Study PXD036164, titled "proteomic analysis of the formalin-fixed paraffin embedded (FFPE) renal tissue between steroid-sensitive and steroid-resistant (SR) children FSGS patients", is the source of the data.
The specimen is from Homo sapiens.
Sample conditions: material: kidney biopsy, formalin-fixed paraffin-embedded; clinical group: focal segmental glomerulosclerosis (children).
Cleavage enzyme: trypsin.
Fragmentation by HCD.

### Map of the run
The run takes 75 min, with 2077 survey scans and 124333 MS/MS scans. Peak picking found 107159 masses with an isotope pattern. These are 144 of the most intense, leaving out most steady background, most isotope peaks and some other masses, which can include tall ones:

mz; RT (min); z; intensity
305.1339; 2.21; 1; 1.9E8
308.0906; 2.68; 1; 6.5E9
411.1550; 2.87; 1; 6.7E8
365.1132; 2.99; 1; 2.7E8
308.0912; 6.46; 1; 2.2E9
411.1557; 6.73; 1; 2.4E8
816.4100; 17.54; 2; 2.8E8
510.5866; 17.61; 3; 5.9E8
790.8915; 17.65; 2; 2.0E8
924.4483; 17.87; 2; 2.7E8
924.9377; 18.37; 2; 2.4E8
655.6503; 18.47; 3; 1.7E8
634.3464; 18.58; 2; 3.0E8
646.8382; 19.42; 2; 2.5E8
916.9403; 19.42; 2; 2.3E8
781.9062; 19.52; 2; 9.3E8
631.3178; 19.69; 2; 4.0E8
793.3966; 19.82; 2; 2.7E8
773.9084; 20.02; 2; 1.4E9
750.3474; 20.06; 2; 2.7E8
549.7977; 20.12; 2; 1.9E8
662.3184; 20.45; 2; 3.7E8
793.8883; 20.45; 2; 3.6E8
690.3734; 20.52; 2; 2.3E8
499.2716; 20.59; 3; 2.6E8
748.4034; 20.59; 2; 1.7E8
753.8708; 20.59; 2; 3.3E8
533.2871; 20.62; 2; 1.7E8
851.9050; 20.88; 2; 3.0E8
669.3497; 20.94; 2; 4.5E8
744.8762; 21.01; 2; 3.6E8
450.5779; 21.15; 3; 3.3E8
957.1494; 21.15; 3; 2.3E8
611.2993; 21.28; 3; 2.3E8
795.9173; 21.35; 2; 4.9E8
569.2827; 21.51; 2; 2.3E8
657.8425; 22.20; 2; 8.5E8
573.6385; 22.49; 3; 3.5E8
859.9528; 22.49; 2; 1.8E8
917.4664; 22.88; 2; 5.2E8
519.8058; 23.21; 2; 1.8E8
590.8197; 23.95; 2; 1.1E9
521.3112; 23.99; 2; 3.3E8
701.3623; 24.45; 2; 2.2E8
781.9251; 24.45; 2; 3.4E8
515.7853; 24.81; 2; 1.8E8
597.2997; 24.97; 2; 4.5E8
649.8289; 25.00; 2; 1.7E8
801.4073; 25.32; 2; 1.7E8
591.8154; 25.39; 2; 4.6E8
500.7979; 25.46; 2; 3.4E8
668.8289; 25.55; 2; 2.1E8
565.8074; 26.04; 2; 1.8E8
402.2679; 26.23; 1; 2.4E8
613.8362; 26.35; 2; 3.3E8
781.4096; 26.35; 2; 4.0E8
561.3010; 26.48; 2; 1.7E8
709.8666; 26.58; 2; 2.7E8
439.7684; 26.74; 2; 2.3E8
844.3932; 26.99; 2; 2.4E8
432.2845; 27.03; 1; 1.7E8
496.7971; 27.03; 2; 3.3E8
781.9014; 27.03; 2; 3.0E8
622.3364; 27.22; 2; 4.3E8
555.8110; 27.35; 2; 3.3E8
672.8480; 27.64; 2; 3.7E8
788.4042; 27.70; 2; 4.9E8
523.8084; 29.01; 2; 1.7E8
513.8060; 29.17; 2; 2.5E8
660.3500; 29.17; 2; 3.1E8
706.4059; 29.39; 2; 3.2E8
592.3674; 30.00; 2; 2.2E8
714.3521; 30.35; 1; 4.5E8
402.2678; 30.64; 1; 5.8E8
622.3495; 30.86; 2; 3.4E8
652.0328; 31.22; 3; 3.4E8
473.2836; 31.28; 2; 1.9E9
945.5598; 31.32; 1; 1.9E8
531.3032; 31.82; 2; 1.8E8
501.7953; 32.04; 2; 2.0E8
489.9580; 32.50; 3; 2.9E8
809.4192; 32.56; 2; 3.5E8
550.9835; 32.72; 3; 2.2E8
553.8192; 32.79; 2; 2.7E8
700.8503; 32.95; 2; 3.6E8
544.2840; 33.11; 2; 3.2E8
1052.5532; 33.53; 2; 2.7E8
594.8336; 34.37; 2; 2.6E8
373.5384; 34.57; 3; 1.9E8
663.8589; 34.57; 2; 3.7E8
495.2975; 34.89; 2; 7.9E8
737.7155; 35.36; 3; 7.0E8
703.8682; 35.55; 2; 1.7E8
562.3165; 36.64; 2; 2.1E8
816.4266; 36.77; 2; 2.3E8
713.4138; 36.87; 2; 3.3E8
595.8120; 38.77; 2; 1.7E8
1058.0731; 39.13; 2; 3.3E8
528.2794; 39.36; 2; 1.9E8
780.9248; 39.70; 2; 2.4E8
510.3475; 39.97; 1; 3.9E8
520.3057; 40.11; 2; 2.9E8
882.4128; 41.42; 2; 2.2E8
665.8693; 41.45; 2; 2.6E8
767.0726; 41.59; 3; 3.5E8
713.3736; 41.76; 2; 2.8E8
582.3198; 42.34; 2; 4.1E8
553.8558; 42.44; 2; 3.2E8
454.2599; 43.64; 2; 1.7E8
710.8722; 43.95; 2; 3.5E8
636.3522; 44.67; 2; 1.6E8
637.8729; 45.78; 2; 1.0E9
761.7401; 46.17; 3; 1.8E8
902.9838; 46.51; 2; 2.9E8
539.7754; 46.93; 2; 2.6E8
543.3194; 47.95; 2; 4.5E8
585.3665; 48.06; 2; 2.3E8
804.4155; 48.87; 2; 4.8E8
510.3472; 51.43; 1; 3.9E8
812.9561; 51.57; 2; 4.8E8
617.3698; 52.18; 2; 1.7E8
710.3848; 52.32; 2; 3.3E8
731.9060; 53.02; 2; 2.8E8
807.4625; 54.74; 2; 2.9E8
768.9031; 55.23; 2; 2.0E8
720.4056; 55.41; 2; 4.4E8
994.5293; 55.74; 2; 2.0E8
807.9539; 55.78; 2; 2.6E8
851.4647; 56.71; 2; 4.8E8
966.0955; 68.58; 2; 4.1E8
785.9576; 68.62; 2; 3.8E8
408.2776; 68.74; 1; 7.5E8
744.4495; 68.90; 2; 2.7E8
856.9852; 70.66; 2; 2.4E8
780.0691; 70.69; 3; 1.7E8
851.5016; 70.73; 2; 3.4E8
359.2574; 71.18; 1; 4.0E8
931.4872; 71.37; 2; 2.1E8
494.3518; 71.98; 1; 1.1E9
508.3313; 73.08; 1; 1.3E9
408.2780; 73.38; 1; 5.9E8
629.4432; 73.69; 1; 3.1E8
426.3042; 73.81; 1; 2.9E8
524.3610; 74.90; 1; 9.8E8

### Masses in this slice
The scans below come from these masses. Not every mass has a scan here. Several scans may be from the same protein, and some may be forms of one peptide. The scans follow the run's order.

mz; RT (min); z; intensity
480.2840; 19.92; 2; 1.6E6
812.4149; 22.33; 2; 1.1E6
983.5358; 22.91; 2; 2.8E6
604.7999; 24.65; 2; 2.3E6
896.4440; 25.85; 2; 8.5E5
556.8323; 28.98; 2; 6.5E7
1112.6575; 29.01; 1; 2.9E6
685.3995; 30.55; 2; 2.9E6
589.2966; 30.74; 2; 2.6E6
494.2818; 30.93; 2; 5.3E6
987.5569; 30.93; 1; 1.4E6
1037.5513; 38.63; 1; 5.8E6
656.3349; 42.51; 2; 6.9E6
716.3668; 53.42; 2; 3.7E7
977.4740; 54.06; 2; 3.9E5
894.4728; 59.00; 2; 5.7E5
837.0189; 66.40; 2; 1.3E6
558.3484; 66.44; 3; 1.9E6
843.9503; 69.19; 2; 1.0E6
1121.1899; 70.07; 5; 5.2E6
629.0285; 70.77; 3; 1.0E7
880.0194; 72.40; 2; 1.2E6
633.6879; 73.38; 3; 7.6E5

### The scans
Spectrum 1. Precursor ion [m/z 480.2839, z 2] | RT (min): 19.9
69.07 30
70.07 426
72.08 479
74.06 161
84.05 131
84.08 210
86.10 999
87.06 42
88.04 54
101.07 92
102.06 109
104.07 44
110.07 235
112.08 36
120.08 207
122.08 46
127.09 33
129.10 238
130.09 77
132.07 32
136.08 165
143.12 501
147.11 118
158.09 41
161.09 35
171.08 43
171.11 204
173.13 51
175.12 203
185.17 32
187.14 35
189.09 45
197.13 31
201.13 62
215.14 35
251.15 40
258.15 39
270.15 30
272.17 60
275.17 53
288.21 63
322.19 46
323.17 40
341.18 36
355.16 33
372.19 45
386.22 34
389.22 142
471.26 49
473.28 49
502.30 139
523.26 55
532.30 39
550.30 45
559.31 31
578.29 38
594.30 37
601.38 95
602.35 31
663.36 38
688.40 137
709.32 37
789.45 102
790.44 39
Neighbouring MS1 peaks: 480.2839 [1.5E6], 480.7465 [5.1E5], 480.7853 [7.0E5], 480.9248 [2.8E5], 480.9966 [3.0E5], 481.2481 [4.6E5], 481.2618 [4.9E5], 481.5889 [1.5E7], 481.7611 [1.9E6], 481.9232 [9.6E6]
Identified fragments: 72.08 imm(V) | 74.06 imm(T) | 84.05 imm(Q-NH3) | 84.08 imm(K-NH3) | 86.10 imm(L/I) | 87.06 imm(N) | 101.07 imm(Q) | 129.10 y1-H2O | 130.09 y1-NH3 | 143.12 a2 | 147.11 y1 | 161.09 int. TS-CO | 171.08 int. TS-H2O | 171.11 b2 | 187.14 int. LT-CO | 189.09 int. TS | 197.13 int. LT-H2O | 215.14 int. LT | 258.15 y2-NH3 | 275.17 y2 | 341.18 b4-H2O | 372.19 y3-NH3 | 386.22 y7-H2O++ | 389.22 y3 | 502.30 y4 | 601.38 y5 | 688.40 y6 | 789.45 y7
What it could be:
1. GLTSVINQK (very strong)

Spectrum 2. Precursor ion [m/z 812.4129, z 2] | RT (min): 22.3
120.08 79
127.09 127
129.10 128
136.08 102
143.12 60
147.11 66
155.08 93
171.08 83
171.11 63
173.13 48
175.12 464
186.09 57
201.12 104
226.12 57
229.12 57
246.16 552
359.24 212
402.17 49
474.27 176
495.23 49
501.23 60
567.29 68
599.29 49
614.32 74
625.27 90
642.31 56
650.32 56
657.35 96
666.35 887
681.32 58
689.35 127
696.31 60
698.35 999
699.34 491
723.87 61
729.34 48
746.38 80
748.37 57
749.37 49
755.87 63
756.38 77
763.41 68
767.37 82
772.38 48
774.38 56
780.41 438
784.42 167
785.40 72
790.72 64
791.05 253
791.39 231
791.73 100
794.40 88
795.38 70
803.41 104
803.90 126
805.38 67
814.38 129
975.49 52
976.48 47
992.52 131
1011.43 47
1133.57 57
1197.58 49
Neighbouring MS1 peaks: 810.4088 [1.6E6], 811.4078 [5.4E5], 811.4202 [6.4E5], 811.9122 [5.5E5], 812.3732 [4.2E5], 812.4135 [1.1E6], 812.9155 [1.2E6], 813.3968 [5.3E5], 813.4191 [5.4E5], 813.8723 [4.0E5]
Identified fragments: 120.08 imm(F) | 175.12 y1 | 201.12 a2 | 229.12 b2 | 599.29 y10++ | 666.35 y12-CH4SO++ | 689.35 y12-H2O++ | 698.35 y12++ | 723.87 y13-CH4SO++ | 746.38 y6-NH3 | 755.87 y13++ | 763.41 y6 | 780.41 precursor-CH4SO++ | 803.41 precursor-H2O++ | 803.90 precursor-NH3++ | 1197.58 y10
What it could be:
1. LDPTGTFEK(+14.02)EM(+15.99)IGR (very weak)
2. LDPTGTFEKE(+14.02)M(+15.99)IGR (very weak)

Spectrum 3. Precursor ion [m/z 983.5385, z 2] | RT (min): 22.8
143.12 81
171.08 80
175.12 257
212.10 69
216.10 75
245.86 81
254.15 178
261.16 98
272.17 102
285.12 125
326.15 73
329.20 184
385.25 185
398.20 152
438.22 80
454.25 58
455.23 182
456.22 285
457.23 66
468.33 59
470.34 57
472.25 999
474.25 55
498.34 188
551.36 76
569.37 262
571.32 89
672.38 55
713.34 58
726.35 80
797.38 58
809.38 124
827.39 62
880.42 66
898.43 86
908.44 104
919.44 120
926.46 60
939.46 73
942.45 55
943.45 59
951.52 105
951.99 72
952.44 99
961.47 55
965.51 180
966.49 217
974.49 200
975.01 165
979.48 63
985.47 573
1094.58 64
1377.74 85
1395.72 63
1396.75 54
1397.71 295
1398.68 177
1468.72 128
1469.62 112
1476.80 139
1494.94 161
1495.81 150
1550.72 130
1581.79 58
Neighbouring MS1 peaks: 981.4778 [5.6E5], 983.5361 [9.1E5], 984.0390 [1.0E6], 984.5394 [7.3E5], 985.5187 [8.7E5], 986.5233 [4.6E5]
Identified fragments: 254.15 b2-H2O | 261.16 y2 | 272.17 b2 | 385.25 b3 | 454.25 y4-H2O | 455.23 y4-NH3 | 472.25 y4 | 498.34 b4 | 551.36 b5-H2O | 569.37 b5 | 571.32 y5 | 672.38 y6 | 726.35 y14-NH3++ | 975.01 precursor-NH3++ | 1377.74 b13-H2O | 1395.72 b13 | 1397.71 y13 | 1468.72 y14 | 1476.80 b14-H2O | 1581.79 y15
What it could be:
1. EK(+14.02)LIAPVAEEEATVPNNK (very weak)
2. E(+14.02)KLIAPVAEEEATVPNNK (very weak)

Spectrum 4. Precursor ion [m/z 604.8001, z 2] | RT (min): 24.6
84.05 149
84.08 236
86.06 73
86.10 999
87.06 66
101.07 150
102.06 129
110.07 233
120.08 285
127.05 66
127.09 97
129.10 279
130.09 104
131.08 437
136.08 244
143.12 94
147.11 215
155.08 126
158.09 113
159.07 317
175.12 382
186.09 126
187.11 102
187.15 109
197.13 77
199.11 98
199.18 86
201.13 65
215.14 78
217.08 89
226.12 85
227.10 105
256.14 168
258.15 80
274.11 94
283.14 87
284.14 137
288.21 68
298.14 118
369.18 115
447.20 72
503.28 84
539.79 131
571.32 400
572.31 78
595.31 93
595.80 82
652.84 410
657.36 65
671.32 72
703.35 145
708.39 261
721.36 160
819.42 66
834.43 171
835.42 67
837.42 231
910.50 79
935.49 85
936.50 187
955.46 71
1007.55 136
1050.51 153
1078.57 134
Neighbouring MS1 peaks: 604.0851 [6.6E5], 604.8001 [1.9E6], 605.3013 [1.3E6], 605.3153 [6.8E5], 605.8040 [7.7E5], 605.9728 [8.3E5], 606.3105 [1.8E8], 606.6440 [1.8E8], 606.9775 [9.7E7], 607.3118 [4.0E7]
Identified fragments: 84.05 imm(Q-NH3) | 84.08 imm(K-NH3) | 86.10 imm(L/I) | 101.07 imm(Q) | 129.10 y1-H2O | 130.09 y1-NH3 | 131.08 a2 | 147.11 y1 | 159.07 b2 | 258.15 y2-NH3 | 274.11 b3 | 503.28 y4 | 703.35 y5-H2O | 721.36 y5 | 834.43 y6 | 935.49 y7 | 1050.51 y8
What it could be:
1. SADTLW(+31.99)DIQK (strong)

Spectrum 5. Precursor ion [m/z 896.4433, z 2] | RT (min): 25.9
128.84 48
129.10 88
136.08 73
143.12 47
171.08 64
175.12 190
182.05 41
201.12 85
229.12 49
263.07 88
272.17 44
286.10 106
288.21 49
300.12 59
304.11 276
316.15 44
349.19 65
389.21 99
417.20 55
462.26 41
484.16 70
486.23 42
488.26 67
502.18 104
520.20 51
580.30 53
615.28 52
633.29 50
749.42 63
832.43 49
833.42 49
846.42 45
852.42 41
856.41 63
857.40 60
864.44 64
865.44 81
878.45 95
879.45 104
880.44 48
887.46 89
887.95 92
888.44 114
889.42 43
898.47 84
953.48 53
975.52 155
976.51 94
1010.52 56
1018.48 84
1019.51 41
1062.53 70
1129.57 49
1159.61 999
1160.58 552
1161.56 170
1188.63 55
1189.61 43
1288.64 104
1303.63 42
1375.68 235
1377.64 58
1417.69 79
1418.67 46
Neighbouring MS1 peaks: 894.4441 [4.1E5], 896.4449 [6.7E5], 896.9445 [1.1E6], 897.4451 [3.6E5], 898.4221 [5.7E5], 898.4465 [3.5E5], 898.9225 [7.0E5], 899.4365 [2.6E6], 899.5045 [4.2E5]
Identified fragments: 171.08 b2-H2O | 175.12 y1 | 201.12 int. IS | 229.12 int. DI | 286.10 b3-H2O | 304.11 b3 | 316.15 int. SDI | 349.19 y3 | 389.21 a4 | 417.20 b4 | 462.26 y4 | 488.26 y9++ | 580.30 y11++ | 749.42 y7 | 878.45 y8 | 879.45 y8 iso1 | 975.52 y9 | 1062.53 y10 | 1159.61 y11 | 1288.64 y12 | 1375.68 y13
What it could be:
1. TSDISEPSPESSILSSR (very strong)

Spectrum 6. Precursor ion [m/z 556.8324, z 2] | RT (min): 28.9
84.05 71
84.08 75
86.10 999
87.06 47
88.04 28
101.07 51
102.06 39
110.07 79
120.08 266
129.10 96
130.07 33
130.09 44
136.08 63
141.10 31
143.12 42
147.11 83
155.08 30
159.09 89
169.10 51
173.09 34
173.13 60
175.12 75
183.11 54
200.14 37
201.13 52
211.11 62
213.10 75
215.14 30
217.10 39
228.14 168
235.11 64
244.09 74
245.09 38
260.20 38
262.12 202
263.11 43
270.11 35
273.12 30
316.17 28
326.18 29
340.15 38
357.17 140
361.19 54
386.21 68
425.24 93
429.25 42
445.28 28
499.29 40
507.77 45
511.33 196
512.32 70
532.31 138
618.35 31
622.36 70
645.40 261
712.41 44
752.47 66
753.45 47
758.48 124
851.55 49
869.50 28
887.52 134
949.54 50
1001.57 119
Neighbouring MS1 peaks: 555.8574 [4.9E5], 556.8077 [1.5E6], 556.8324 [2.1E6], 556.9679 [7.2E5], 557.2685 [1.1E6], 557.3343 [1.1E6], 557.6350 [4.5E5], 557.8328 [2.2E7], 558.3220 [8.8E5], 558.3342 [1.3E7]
Identified fragments: 84.05 imm(Q-NH3) | 84.08 imm(K-NH3) | 86.10 imm(L/I) | 87.06 imm(N) | 101.07 imm(Q) | 120.08 imm(F) | 129.10 y1-H2O | 130.09 y1-NH3 | 147.11 y1 | 245.09 b2-NH3 | 260.20 y2 | 262.12 b2 | 361.19 b3 | 511.33 y5 | 622.36 y6-NH3 | 752.47 y7 | 851.55 y8
What it could be:
1. FNVIQPGPIK (very strong)

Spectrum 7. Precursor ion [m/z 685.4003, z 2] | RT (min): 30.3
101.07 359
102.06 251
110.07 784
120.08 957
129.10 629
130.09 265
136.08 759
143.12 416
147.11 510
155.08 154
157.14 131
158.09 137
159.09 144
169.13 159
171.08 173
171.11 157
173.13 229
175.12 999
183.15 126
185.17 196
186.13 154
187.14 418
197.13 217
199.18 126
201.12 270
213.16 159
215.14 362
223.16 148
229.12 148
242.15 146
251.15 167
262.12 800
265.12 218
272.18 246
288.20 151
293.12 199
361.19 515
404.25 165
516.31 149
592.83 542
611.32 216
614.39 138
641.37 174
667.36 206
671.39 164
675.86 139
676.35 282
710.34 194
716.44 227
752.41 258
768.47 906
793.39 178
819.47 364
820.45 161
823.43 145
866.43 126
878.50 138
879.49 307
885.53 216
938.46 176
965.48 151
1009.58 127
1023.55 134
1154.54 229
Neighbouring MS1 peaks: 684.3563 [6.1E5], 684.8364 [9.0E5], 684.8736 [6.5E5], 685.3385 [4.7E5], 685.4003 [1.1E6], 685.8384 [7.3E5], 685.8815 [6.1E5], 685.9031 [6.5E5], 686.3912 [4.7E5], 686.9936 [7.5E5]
Relative to scan 6, this peptide measures about 257.14 Da heavier. Shared peaks include that scan's b2, b3 and y1. Shifted by that mass: that scan's y5 to 768.47 (y7 here), y7 to 1009.58 (y9 here).
Identified fragments: 101.07 imm(Q) | 120.08 imm(F) | 129.10 y1-H2O | 130.09 y1-NH3 | 147.11 y1 | 262.12 b2 | 361.19 b3 | 404.25 y3 | 614.39 y5 | 768.47 y7 | 878.50 y8-H2O | 879.49 y8-NH3 | 1009.58 y9
What it could be:
1. FNVIQPGPIK(+27.99)TK (strong)

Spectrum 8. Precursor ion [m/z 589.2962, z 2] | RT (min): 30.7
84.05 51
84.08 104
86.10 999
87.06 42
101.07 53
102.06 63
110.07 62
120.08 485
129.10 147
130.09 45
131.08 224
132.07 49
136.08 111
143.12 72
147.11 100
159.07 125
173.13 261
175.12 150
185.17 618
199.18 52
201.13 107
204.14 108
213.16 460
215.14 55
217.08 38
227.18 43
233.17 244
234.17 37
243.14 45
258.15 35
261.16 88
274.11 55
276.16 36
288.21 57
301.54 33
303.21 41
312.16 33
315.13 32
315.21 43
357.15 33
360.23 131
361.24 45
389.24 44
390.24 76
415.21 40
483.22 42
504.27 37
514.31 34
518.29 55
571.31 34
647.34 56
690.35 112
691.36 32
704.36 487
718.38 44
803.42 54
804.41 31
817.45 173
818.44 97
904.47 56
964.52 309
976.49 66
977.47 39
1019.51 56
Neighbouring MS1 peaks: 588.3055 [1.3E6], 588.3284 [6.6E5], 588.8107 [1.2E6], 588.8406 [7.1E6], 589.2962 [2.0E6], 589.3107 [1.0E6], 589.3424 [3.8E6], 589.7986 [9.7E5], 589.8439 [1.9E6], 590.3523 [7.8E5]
Against scan 4, this peptide measures about 31.01 Da lighter. The peaks in common include scan 4's b2, b3 and y1. Shifted by that mass: scan 4's y5 to 690.35, y6 to 803.42, y7 to 904.47, y8 to 1019.51.
Identified fragments: 84.08 imm(K-NH3) | 86.10 imm(L/I) | 129.10 y1-H2O | 130.09 y1-NH3 | 131.08 a2 | 147.11 y1 | 159.07 b2 | 258.15 y2-H2O | 274.11 b3 | 276.16 y2 | 357.15 b4-H2O | 389.24 y3 | 504.27 y4 | 690.35 y5 | 803.42 y6 | 904.47 y7 | 1019.51 y8
What it could be:
1. SADTLWDIQ(+0.98)K (very strong)

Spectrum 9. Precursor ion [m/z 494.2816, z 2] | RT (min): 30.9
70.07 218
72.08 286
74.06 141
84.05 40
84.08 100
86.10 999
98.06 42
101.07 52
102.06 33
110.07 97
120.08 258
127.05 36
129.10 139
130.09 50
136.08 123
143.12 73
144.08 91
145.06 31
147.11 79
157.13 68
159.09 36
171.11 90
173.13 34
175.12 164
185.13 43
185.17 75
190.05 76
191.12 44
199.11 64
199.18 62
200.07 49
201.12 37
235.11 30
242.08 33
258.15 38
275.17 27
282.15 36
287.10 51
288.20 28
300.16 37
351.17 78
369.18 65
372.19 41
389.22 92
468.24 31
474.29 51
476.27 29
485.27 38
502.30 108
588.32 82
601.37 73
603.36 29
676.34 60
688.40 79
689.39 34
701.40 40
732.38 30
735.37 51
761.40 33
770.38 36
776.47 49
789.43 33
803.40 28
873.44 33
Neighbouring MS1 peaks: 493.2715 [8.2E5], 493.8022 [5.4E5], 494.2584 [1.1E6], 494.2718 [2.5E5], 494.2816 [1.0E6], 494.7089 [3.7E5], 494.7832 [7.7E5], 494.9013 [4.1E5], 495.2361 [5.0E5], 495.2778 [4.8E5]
Compared with scan 1, the neutral mass is about 28.00 Da heavier. Recurring here: scan 1's y1, y2, y3, y4, y5, y6 and y7. Shifted by that mass: that scan's b2 to 199.11.
Identified fragments: 72.08 imm(V) | 74.06 imm(T) | 84.05 imm(Q-NH3) | 84.08 imm(K-NH3) | 86.10 imm(L/I) | 101.07 imm(Q) | 129.10 y1-H2O | 130.09 y1-NH3 | 147.11 y1 | 171.11 a2 | 199.11 b2 | 258.15 y2-NH3 | 275.17 y2 | 282.15 b3-H2O | 300.16 b3 | 369.18 b4-H2O | 372.19 y3-NH3 | 389.22 y3 | 468.24 b5-H2O | 485.27 precursor-H2O++ | 502.30 y4 | 601.37 y5 | 688.40 y6 | 789.43 y7
What it could be:
1. (+27.99)-GLTSVINQK (strong)

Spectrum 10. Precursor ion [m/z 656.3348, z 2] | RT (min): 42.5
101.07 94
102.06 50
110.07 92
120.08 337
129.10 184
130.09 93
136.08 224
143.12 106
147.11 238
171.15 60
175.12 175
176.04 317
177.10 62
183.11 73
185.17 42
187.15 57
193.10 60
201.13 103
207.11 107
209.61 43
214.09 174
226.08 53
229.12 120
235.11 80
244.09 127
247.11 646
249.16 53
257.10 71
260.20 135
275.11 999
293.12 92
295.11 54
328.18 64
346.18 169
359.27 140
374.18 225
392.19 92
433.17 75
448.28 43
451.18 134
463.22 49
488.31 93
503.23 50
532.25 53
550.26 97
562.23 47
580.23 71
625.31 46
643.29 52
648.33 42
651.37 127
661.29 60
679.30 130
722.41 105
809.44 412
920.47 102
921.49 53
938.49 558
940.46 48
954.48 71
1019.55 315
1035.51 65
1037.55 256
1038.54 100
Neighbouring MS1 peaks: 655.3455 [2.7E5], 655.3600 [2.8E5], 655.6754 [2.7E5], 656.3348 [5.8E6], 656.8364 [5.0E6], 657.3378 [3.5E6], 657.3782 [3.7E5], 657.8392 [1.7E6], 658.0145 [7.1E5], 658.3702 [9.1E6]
Identified fragments: 102.06 imm(E) | 129.10 y1-H2O | 130.09 y1-NH3 | 136.08 imm(Y) | 147.11 y1 | 176.04 b1 | 201.13 int. VE-CO | 229.12 int. VE | 247.11 a2 | 257.10 b2-H2O | 275.11 b2 | 293.12 int. YE | 346.18 a3 | 359.27 y3 | 374.18 b3 | 451.18 int. ESAY | 488.31 y4 | 651.37 y5 | 661.29 b6 | 722.41 y6 | 809.44 y7 | 920.47 y8-H2O | 938.49 y8 | 1019.55 y9-H2O | 1037.55 y9
What it could be:
1. (+27.99)-M(+15.99)VVESAYEVIK (strong)

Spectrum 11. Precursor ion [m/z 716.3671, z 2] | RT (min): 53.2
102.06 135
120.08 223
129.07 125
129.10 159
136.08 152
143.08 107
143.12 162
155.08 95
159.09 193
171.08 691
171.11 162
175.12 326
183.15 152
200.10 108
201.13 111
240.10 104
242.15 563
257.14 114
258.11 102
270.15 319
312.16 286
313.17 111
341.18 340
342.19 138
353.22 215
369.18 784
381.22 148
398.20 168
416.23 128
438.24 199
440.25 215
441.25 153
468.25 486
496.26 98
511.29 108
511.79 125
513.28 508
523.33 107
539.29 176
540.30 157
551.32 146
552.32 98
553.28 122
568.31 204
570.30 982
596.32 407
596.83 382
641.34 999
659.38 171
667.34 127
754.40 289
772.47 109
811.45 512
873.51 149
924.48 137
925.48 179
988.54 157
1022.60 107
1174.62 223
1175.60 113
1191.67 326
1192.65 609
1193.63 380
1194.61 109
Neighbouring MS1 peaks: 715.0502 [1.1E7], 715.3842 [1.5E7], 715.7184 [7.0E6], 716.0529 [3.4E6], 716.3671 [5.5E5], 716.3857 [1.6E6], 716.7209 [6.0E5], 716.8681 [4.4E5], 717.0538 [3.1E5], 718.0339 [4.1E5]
Identified fragments: 102.06 a1 | 159.09 imm(W) | 175.12 y1 | 240.10 b2-H2O | 258.11 b2 | 659.38 y5 | 772.47 y6 | 873.51 y7 | 988.54 y8 | 1174.62 y9
What it could be:
1. EQWDTIEELIR (strong)

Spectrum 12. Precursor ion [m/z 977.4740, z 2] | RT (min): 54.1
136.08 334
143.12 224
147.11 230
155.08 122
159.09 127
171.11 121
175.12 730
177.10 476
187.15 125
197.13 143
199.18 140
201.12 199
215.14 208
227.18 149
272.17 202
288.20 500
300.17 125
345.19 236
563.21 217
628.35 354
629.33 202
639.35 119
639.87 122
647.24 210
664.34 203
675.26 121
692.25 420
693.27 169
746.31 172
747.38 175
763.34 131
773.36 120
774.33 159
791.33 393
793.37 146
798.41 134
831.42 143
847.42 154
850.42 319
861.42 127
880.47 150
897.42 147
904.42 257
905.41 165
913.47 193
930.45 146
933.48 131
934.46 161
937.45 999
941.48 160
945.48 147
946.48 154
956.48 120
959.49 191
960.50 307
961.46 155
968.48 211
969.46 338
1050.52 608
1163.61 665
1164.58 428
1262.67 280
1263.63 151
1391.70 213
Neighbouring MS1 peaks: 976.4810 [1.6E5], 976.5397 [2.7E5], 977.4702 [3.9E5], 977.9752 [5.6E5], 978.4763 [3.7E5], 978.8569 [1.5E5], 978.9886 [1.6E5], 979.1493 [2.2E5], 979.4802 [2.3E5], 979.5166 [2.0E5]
Identified fragments: 175.12 y1 | 177.10 a1 | 199.18 int. LI-CO | 201.12 int. IS | 227.18 int. LI | 288.20 y2 | 563.21 b5 | 664.34 y5 | 692.25 b6 | 791.33 b7 | 793.37 y6 | 850.42 y7 | 937.45 y8 | 1050.52 y9 | 1163.61 y10 | 1262.67 y11 | 1391.70 y12
What it could be:
1. (+57.02)-FDGGEEVLISGEFNDLR (moderate)
2. FDGGE(+57.02)EVLISGEFNDLR (very weak)

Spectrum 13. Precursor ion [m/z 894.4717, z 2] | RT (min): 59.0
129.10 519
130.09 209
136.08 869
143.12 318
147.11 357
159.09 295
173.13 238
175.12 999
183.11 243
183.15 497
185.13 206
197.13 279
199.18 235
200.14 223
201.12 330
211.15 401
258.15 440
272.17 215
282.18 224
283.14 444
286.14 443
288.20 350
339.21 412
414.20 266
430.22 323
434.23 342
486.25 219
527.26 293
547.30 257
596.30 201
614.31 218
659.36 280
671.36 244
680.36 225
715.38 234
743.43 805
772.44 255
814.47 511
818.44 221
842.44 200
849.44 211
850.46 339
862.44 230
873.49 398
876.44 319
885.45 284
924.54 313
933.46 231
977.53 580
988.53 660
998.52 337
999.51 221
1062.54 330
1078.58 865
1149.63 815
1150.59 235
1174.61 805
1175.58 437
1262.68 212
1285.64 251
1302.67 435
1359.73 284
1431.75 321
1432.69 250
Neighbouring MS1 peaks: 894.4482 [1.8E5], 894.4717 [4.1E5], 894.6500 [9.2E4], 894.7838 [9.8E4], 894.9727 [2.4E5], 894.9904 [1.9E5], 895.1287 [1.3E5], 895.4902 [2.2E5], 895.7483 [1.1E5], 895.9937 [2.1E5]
Against scan 11, this peptide measures about 356.21 Da heavier. Shared peaks include that scan's y1, y7, y8 and y9. Moved by the same mass: scan 11's b2 to 614.31 (b5 here).
Identified fragments: 159.09 imm(W) | 173.13 a2 | 175.12 y1 | 183.11 b2-H2O | 201.12 b2 | 288.20 y2 | 339.21 b3-H2O | 414.20 int. K(+27.99)EQ | 486.25 b4 | 596.30 b5-H2O | 614.31 b5 | 659.36 y5 | 873.49 y7 | 885.45 precursor-H2O++ | 988.53 y8 | 1174.61 y9 | 1285.64 y10-NH3 | 1302.67 y10
What it could be:
1. VTK(+27.99)EQWDTIEELIR (strong)

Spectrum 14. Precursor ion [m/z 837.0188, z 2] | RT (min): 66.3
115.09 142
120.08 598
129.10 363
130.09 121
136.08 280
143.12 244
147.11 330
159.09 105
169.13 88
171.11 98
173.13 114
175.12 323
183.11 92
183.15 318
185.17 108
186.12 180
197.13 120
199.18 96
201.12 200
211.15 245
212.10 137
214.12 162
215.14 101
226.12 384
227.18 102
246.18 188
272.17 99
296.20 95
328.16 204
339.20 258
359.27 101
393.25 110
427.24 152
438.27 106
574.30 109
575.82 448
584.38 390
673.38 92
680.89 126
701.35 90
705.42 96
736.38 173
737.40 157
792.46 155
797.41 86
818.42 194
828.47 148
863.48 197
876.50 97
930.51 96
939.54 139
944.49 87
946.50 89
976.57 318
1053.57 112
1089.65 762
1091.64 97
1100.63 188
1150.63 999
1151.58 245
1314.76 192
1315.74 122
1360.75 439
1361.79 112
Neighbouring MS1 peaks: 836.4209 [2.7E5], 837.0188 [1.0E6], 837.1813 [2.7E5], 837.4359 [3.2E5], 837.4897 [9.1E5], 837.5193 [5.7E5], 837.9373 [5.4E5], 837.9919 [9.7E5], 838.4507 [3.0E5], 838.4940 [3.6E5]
Identified fragments: 120.08 imm(F) | 129.10 y1-H2O | 130.09 y1-NH3 | 147.11 y1 | 186.12 a2 | 214.12 b2 | 246.18 y2 | 328.16 b3 | 339.20 int. IPQ | 359.27 y3 | 427.24 b4 | 438.27 int. PQIV | 574.30 b5 | 584.38 y5 | 705.42 b12-H2O++ | 863.48 b7 | 976.57 b8 | 1089.65 b9 | 1314.76 b11
What it could be:
1. NVNVFK(+14.02)FIIPQIVK (strong)

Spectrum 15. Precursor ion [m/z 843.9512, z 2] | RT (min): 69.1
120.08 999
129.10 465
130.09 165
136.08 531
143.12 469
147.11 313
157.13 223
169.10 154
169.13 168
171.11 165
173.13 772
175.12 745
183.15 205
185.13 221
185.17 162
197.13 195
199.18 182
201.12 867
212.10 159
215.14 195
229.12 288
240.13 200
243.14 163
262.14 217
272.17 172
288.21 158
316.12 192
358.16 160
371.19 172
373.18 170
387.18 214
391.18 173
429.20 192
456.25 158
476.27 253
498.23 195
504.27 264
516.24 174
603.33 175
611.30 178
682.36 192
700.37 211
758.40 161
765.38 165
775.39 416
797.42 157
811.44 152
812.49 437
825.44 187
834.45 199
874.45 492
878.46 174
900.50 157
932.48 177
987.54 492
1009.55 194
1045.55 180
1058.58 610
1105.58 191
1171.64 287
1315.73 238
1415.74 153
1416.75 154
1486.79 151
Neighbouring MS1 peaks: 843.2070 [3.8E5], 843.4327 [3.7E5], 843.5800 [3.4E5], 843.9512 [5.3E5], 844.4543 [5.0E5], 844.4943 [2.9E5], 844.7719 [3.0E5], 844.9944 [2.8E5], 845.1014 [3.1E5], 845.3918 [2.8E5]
Identified fragments: 129.10 y1-H2O | 130.09 y1-NH3 | 147.11 y1 | 173.13 a2 | 201.12 b2 | 262.14 y2 | 358.16 int. DEL | 371.19 int. VD(+57.02)V | 373.18 y3-H2O | 387.18 b4 | 391.18 y3 | 429.20 int. LADE | 456.25 int. ALVD(+57.02) | 504.27 y4 | 516.24 b5 | 603.33 y5 | 611.30 b6-H2O | 775.39 y6 | 874.45 y7 | 987.54 y8 | 1058.58 y9 | 1171.64 y10 | 1415.74 y12 | 1416.75 y12 iso1 | 1486.79 y13
What it could be:
1. SLADELALVD(+57.02)VLEDK (strong)

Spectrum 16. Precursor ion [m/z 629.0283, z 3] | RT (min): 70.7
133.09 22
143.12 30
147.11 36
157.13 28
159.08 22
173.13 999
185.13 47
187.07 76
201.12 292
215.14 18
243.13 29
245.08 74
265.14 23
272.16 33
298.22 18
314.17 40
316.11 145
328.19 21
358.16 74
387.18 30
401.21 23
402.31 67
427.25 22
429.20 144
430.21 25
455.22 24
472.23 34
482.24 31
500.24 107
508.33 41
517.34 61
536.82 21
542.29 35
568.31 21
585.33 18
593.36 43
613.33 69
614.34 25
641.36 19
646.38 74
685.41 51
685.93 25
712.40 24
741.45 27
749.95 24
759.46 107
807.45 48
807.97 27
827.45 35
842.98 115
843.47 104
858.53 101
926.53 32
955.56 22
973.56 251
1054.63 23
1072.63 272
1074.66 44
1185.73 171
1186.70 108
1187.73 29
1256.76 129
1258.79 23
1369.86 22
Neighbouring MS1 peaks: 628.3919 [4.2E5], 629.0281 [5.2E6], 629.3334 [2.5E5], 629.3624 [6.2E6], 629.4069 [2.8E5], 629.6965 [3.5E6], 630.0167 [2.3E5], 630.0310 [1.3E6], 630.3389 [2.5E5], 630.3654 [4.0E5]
Against scan 15, this peptide measures about 198.18 Da heavier. Recurring here: scan 15's b2 and y1. Moved by the same mass: that scan's y6 to 973.56 (y8 here), y7 to 1072.63 (y9 here), y8 to 1185.73 (y10 here), y9 to 1256.76 (y11 here).
Identified fragments: 147.11 y1 | 157.13 int. LA-CO | 159.08 int. AD-CO | 173.13 a2 | 185.13 int. LA | 187.07 int. AD | 201.12 b2 | 215.14 int. EL-CO | 243.13 int. EL | 245.08 int. DE | 272.16 b3 | 298.22 int. LAL | 314.17 int. ELA | 316.11 int. ADE | 328.19 int. LVD | 358.16 int. DEL | 402.31 y3 | 427.25 int. ELAL | 429.20 int. LADE | 517.34 y4 | 536.82 y9++ | 593.36 y10++ | 646.38 y5 | 685.41 y12++ | 741.45 y6-H2O | 759.46 y6 | 807.45 y14++ | 842.98 y15++ | 858.53 y7 | 955.56 y8-H2O | 973.56 y8 | 1054.63 y9-H2O | 1072.63 y9 | 1185.73 y10 | 1256.76 y11
What it could be:
1. SLADELALVDVLEDK(+14.02)LK (moderate)
2. SLADELALVDVLEDKLK(+14.02) (very weak)

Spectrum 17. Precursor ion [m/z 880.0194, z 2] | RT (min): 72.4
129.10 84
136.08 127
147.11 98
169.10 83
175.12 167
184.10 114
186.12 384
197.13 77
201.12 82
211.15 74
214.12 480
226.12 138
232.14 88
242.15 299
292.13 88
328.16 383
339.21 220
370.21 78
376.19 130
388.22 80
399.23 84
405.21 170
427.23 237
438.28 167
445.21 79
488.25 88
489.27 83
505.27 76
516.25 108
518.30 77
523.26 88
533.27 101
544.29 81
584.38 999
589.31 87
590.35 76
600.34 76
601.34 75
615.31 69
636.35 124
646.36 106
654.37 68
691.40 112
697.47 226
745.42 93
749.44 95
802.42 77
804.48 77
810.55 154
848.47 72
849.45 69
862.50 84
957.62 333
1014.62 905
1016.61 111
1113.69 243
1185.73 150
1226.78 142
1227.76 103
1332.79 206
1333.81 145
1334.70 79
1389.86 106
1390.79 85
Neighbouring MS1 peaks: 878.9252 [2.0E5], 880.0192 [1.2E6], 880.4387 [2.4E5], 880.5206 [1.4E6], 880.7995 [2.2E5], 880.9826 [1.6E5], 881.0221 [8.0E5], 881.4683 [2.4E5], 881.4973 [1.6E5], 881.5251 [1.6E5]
Relative to scan 14, the neutral mass is about 86.00 Da heavier. The peaks in common include scan 14's b2, b3, b4, y1 and y5.
Identified fragments: 129.10 y1-H2O | 147.11 y1 | 186.12 a2 | 214.12 b2 | 328.16 b3 | 339.21 int. IPQ | 399.23 a4 | 427.23 b4 | 438.28 int. PQIV | 489.27 int. K(+100.02)FI | 523.26 int. FK(+100.02)F | 584.38 y5 | 697.47 y6 | 802.42 b6 | 810.55 y7 | 957.62 y8 | 1185.73 y9 | 1332.79 y10
What it could be:
1. NVNVFK(+100.02)FIIPQIVK (strong)

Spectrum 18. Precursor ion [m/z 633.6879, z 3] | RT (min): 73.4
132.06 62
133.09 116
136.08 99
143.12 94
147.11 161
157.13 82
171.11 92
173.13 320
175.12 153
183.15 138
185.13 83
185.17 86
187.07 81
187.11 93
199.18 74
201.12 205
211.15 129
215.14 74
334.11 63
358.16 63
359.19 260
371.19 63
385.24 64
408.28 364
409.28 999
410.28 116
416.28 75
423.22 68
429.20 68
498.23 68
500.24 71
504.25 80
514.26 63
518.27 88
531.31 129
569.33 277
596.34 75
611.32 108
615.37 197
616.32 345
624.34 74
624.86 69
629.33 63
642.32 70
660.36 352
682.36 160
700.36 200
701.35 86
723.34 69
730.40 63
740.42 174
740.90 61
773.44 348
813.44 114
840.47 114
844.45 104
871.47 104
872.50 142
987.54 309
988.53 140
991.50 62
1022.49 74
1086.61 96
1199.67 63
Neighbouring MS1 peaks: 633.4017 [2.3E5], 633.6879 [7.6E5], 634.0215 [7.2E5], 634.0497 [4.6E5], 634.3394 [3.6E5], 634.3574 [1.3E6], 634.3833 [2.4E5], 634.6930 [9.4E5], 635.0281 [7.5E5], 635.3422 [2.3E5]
Relative to scan 15, the neutral mass is about 212.15 Da heavier. Recurring here: that scan's b2 and y1. Moved by the same mass: scan 15's y6 to 987.54 (y8 here), y7 to 1086.61 (y9 here), y8 to 1199.67 (y10 here).
Identified fragments: 147.11 y1 | 173.13 a2 | 201.12 b2 | 358.16 int. DEL | 416.28 y3 | 498.23 b5-H2O | 531.31 y4 | 660.36 y5 | 700.36 b7 | 773.44 y6 | 813.44 b8 | 872.50 y7 | 987.54 y8 | 1086.61 y9 | 1199.67 y10
What it could be:
1. SLADELALVDVLEDK(+27.99)LK (strong)

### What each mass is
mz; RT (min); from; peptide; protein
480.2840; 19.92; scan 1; GLTSVINQK; LDHB
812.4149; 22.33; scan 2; LDPTGTFEK(+14.02)EM(+15.99)IGR (only a guess); DECR1, if the peptide is right
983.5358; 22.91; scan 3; EK(+14.02)LIAPVAEEEATVPNNK (only a guess); LDHB, if the peptide is right
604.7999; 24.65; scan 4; SADTLW(+31.99)DIQK; LDHB
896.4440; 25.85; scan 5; TSDISEPSPESSILSSR; CLMN
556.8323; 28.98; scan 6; FNVIQPGPIK; DECR1
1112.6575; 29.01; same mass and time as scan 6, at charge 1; FNVIQPGPIK; DECR1
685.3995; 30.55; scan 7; FNVIQPGPIK(+27.99)TK; DECR1
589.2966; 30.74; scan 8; SADTLWDIQ(+0.98)K; LDHB
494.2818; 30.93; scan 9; (+27.99)-GLTSVINQK; LDHB
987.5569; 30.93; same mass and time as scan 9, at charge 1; (+27.99)-GLTSVINQK; LDHB
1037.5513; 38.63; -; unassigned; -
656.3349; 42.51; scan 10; (+27.99)-M(+15.99)VVESAYEVIK; LDHB
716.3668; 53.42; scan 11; EQWDTIEELIR; DECR1
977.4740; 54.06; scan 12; (+57.02)-FDGGEEVLISGEFNDLR (uncertain); DECR1, if the peptide is right
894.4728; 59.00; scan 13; VTK(+27.99)EQWDTIEELIR; DECR1
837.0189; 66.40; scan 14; NVNVFK(+14.02)FIIPQIVK; LDHB
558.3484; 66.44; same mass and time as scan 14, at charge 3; NVNVFK(+14.02)FIIPQIVK; LDHB
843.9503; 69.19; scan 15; SLADELALVD(+57.02)VLEDK; LDHB
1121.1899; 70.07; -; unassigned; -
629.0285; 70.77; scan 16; SLADELALVDVLEDK(+14.02)LK (site uncertain); LDHB
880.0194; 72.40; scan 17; NVNVFK(+100.02)FIIPQIVK; LDHB
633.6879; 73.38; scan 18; SLADELALVDVLEDK(+27.99)LK; LDHB

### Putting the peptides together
- Scans 1, 4, 8, 9, 10, 14, 15, 16, 17 and 18: 6 peptides of L-lactate dehydrogenase B chain (LDHB, P07195). These scans cover residues 44-60, 114-127, 234-244, 300-308 and 320-329 of its 334 residues. Scan 3 may belong here too.
- Scans 6, 7, 11 and 13: 4 peptides of 2,4-dienoyl-CoA reductase [(3E)-enoyl-CoA-producing], mitochondrial (DECR1, Q16698). These scans cover residues 235-246 and 317-330 of its 335 residues. Scans 2 and 12 may belong here too.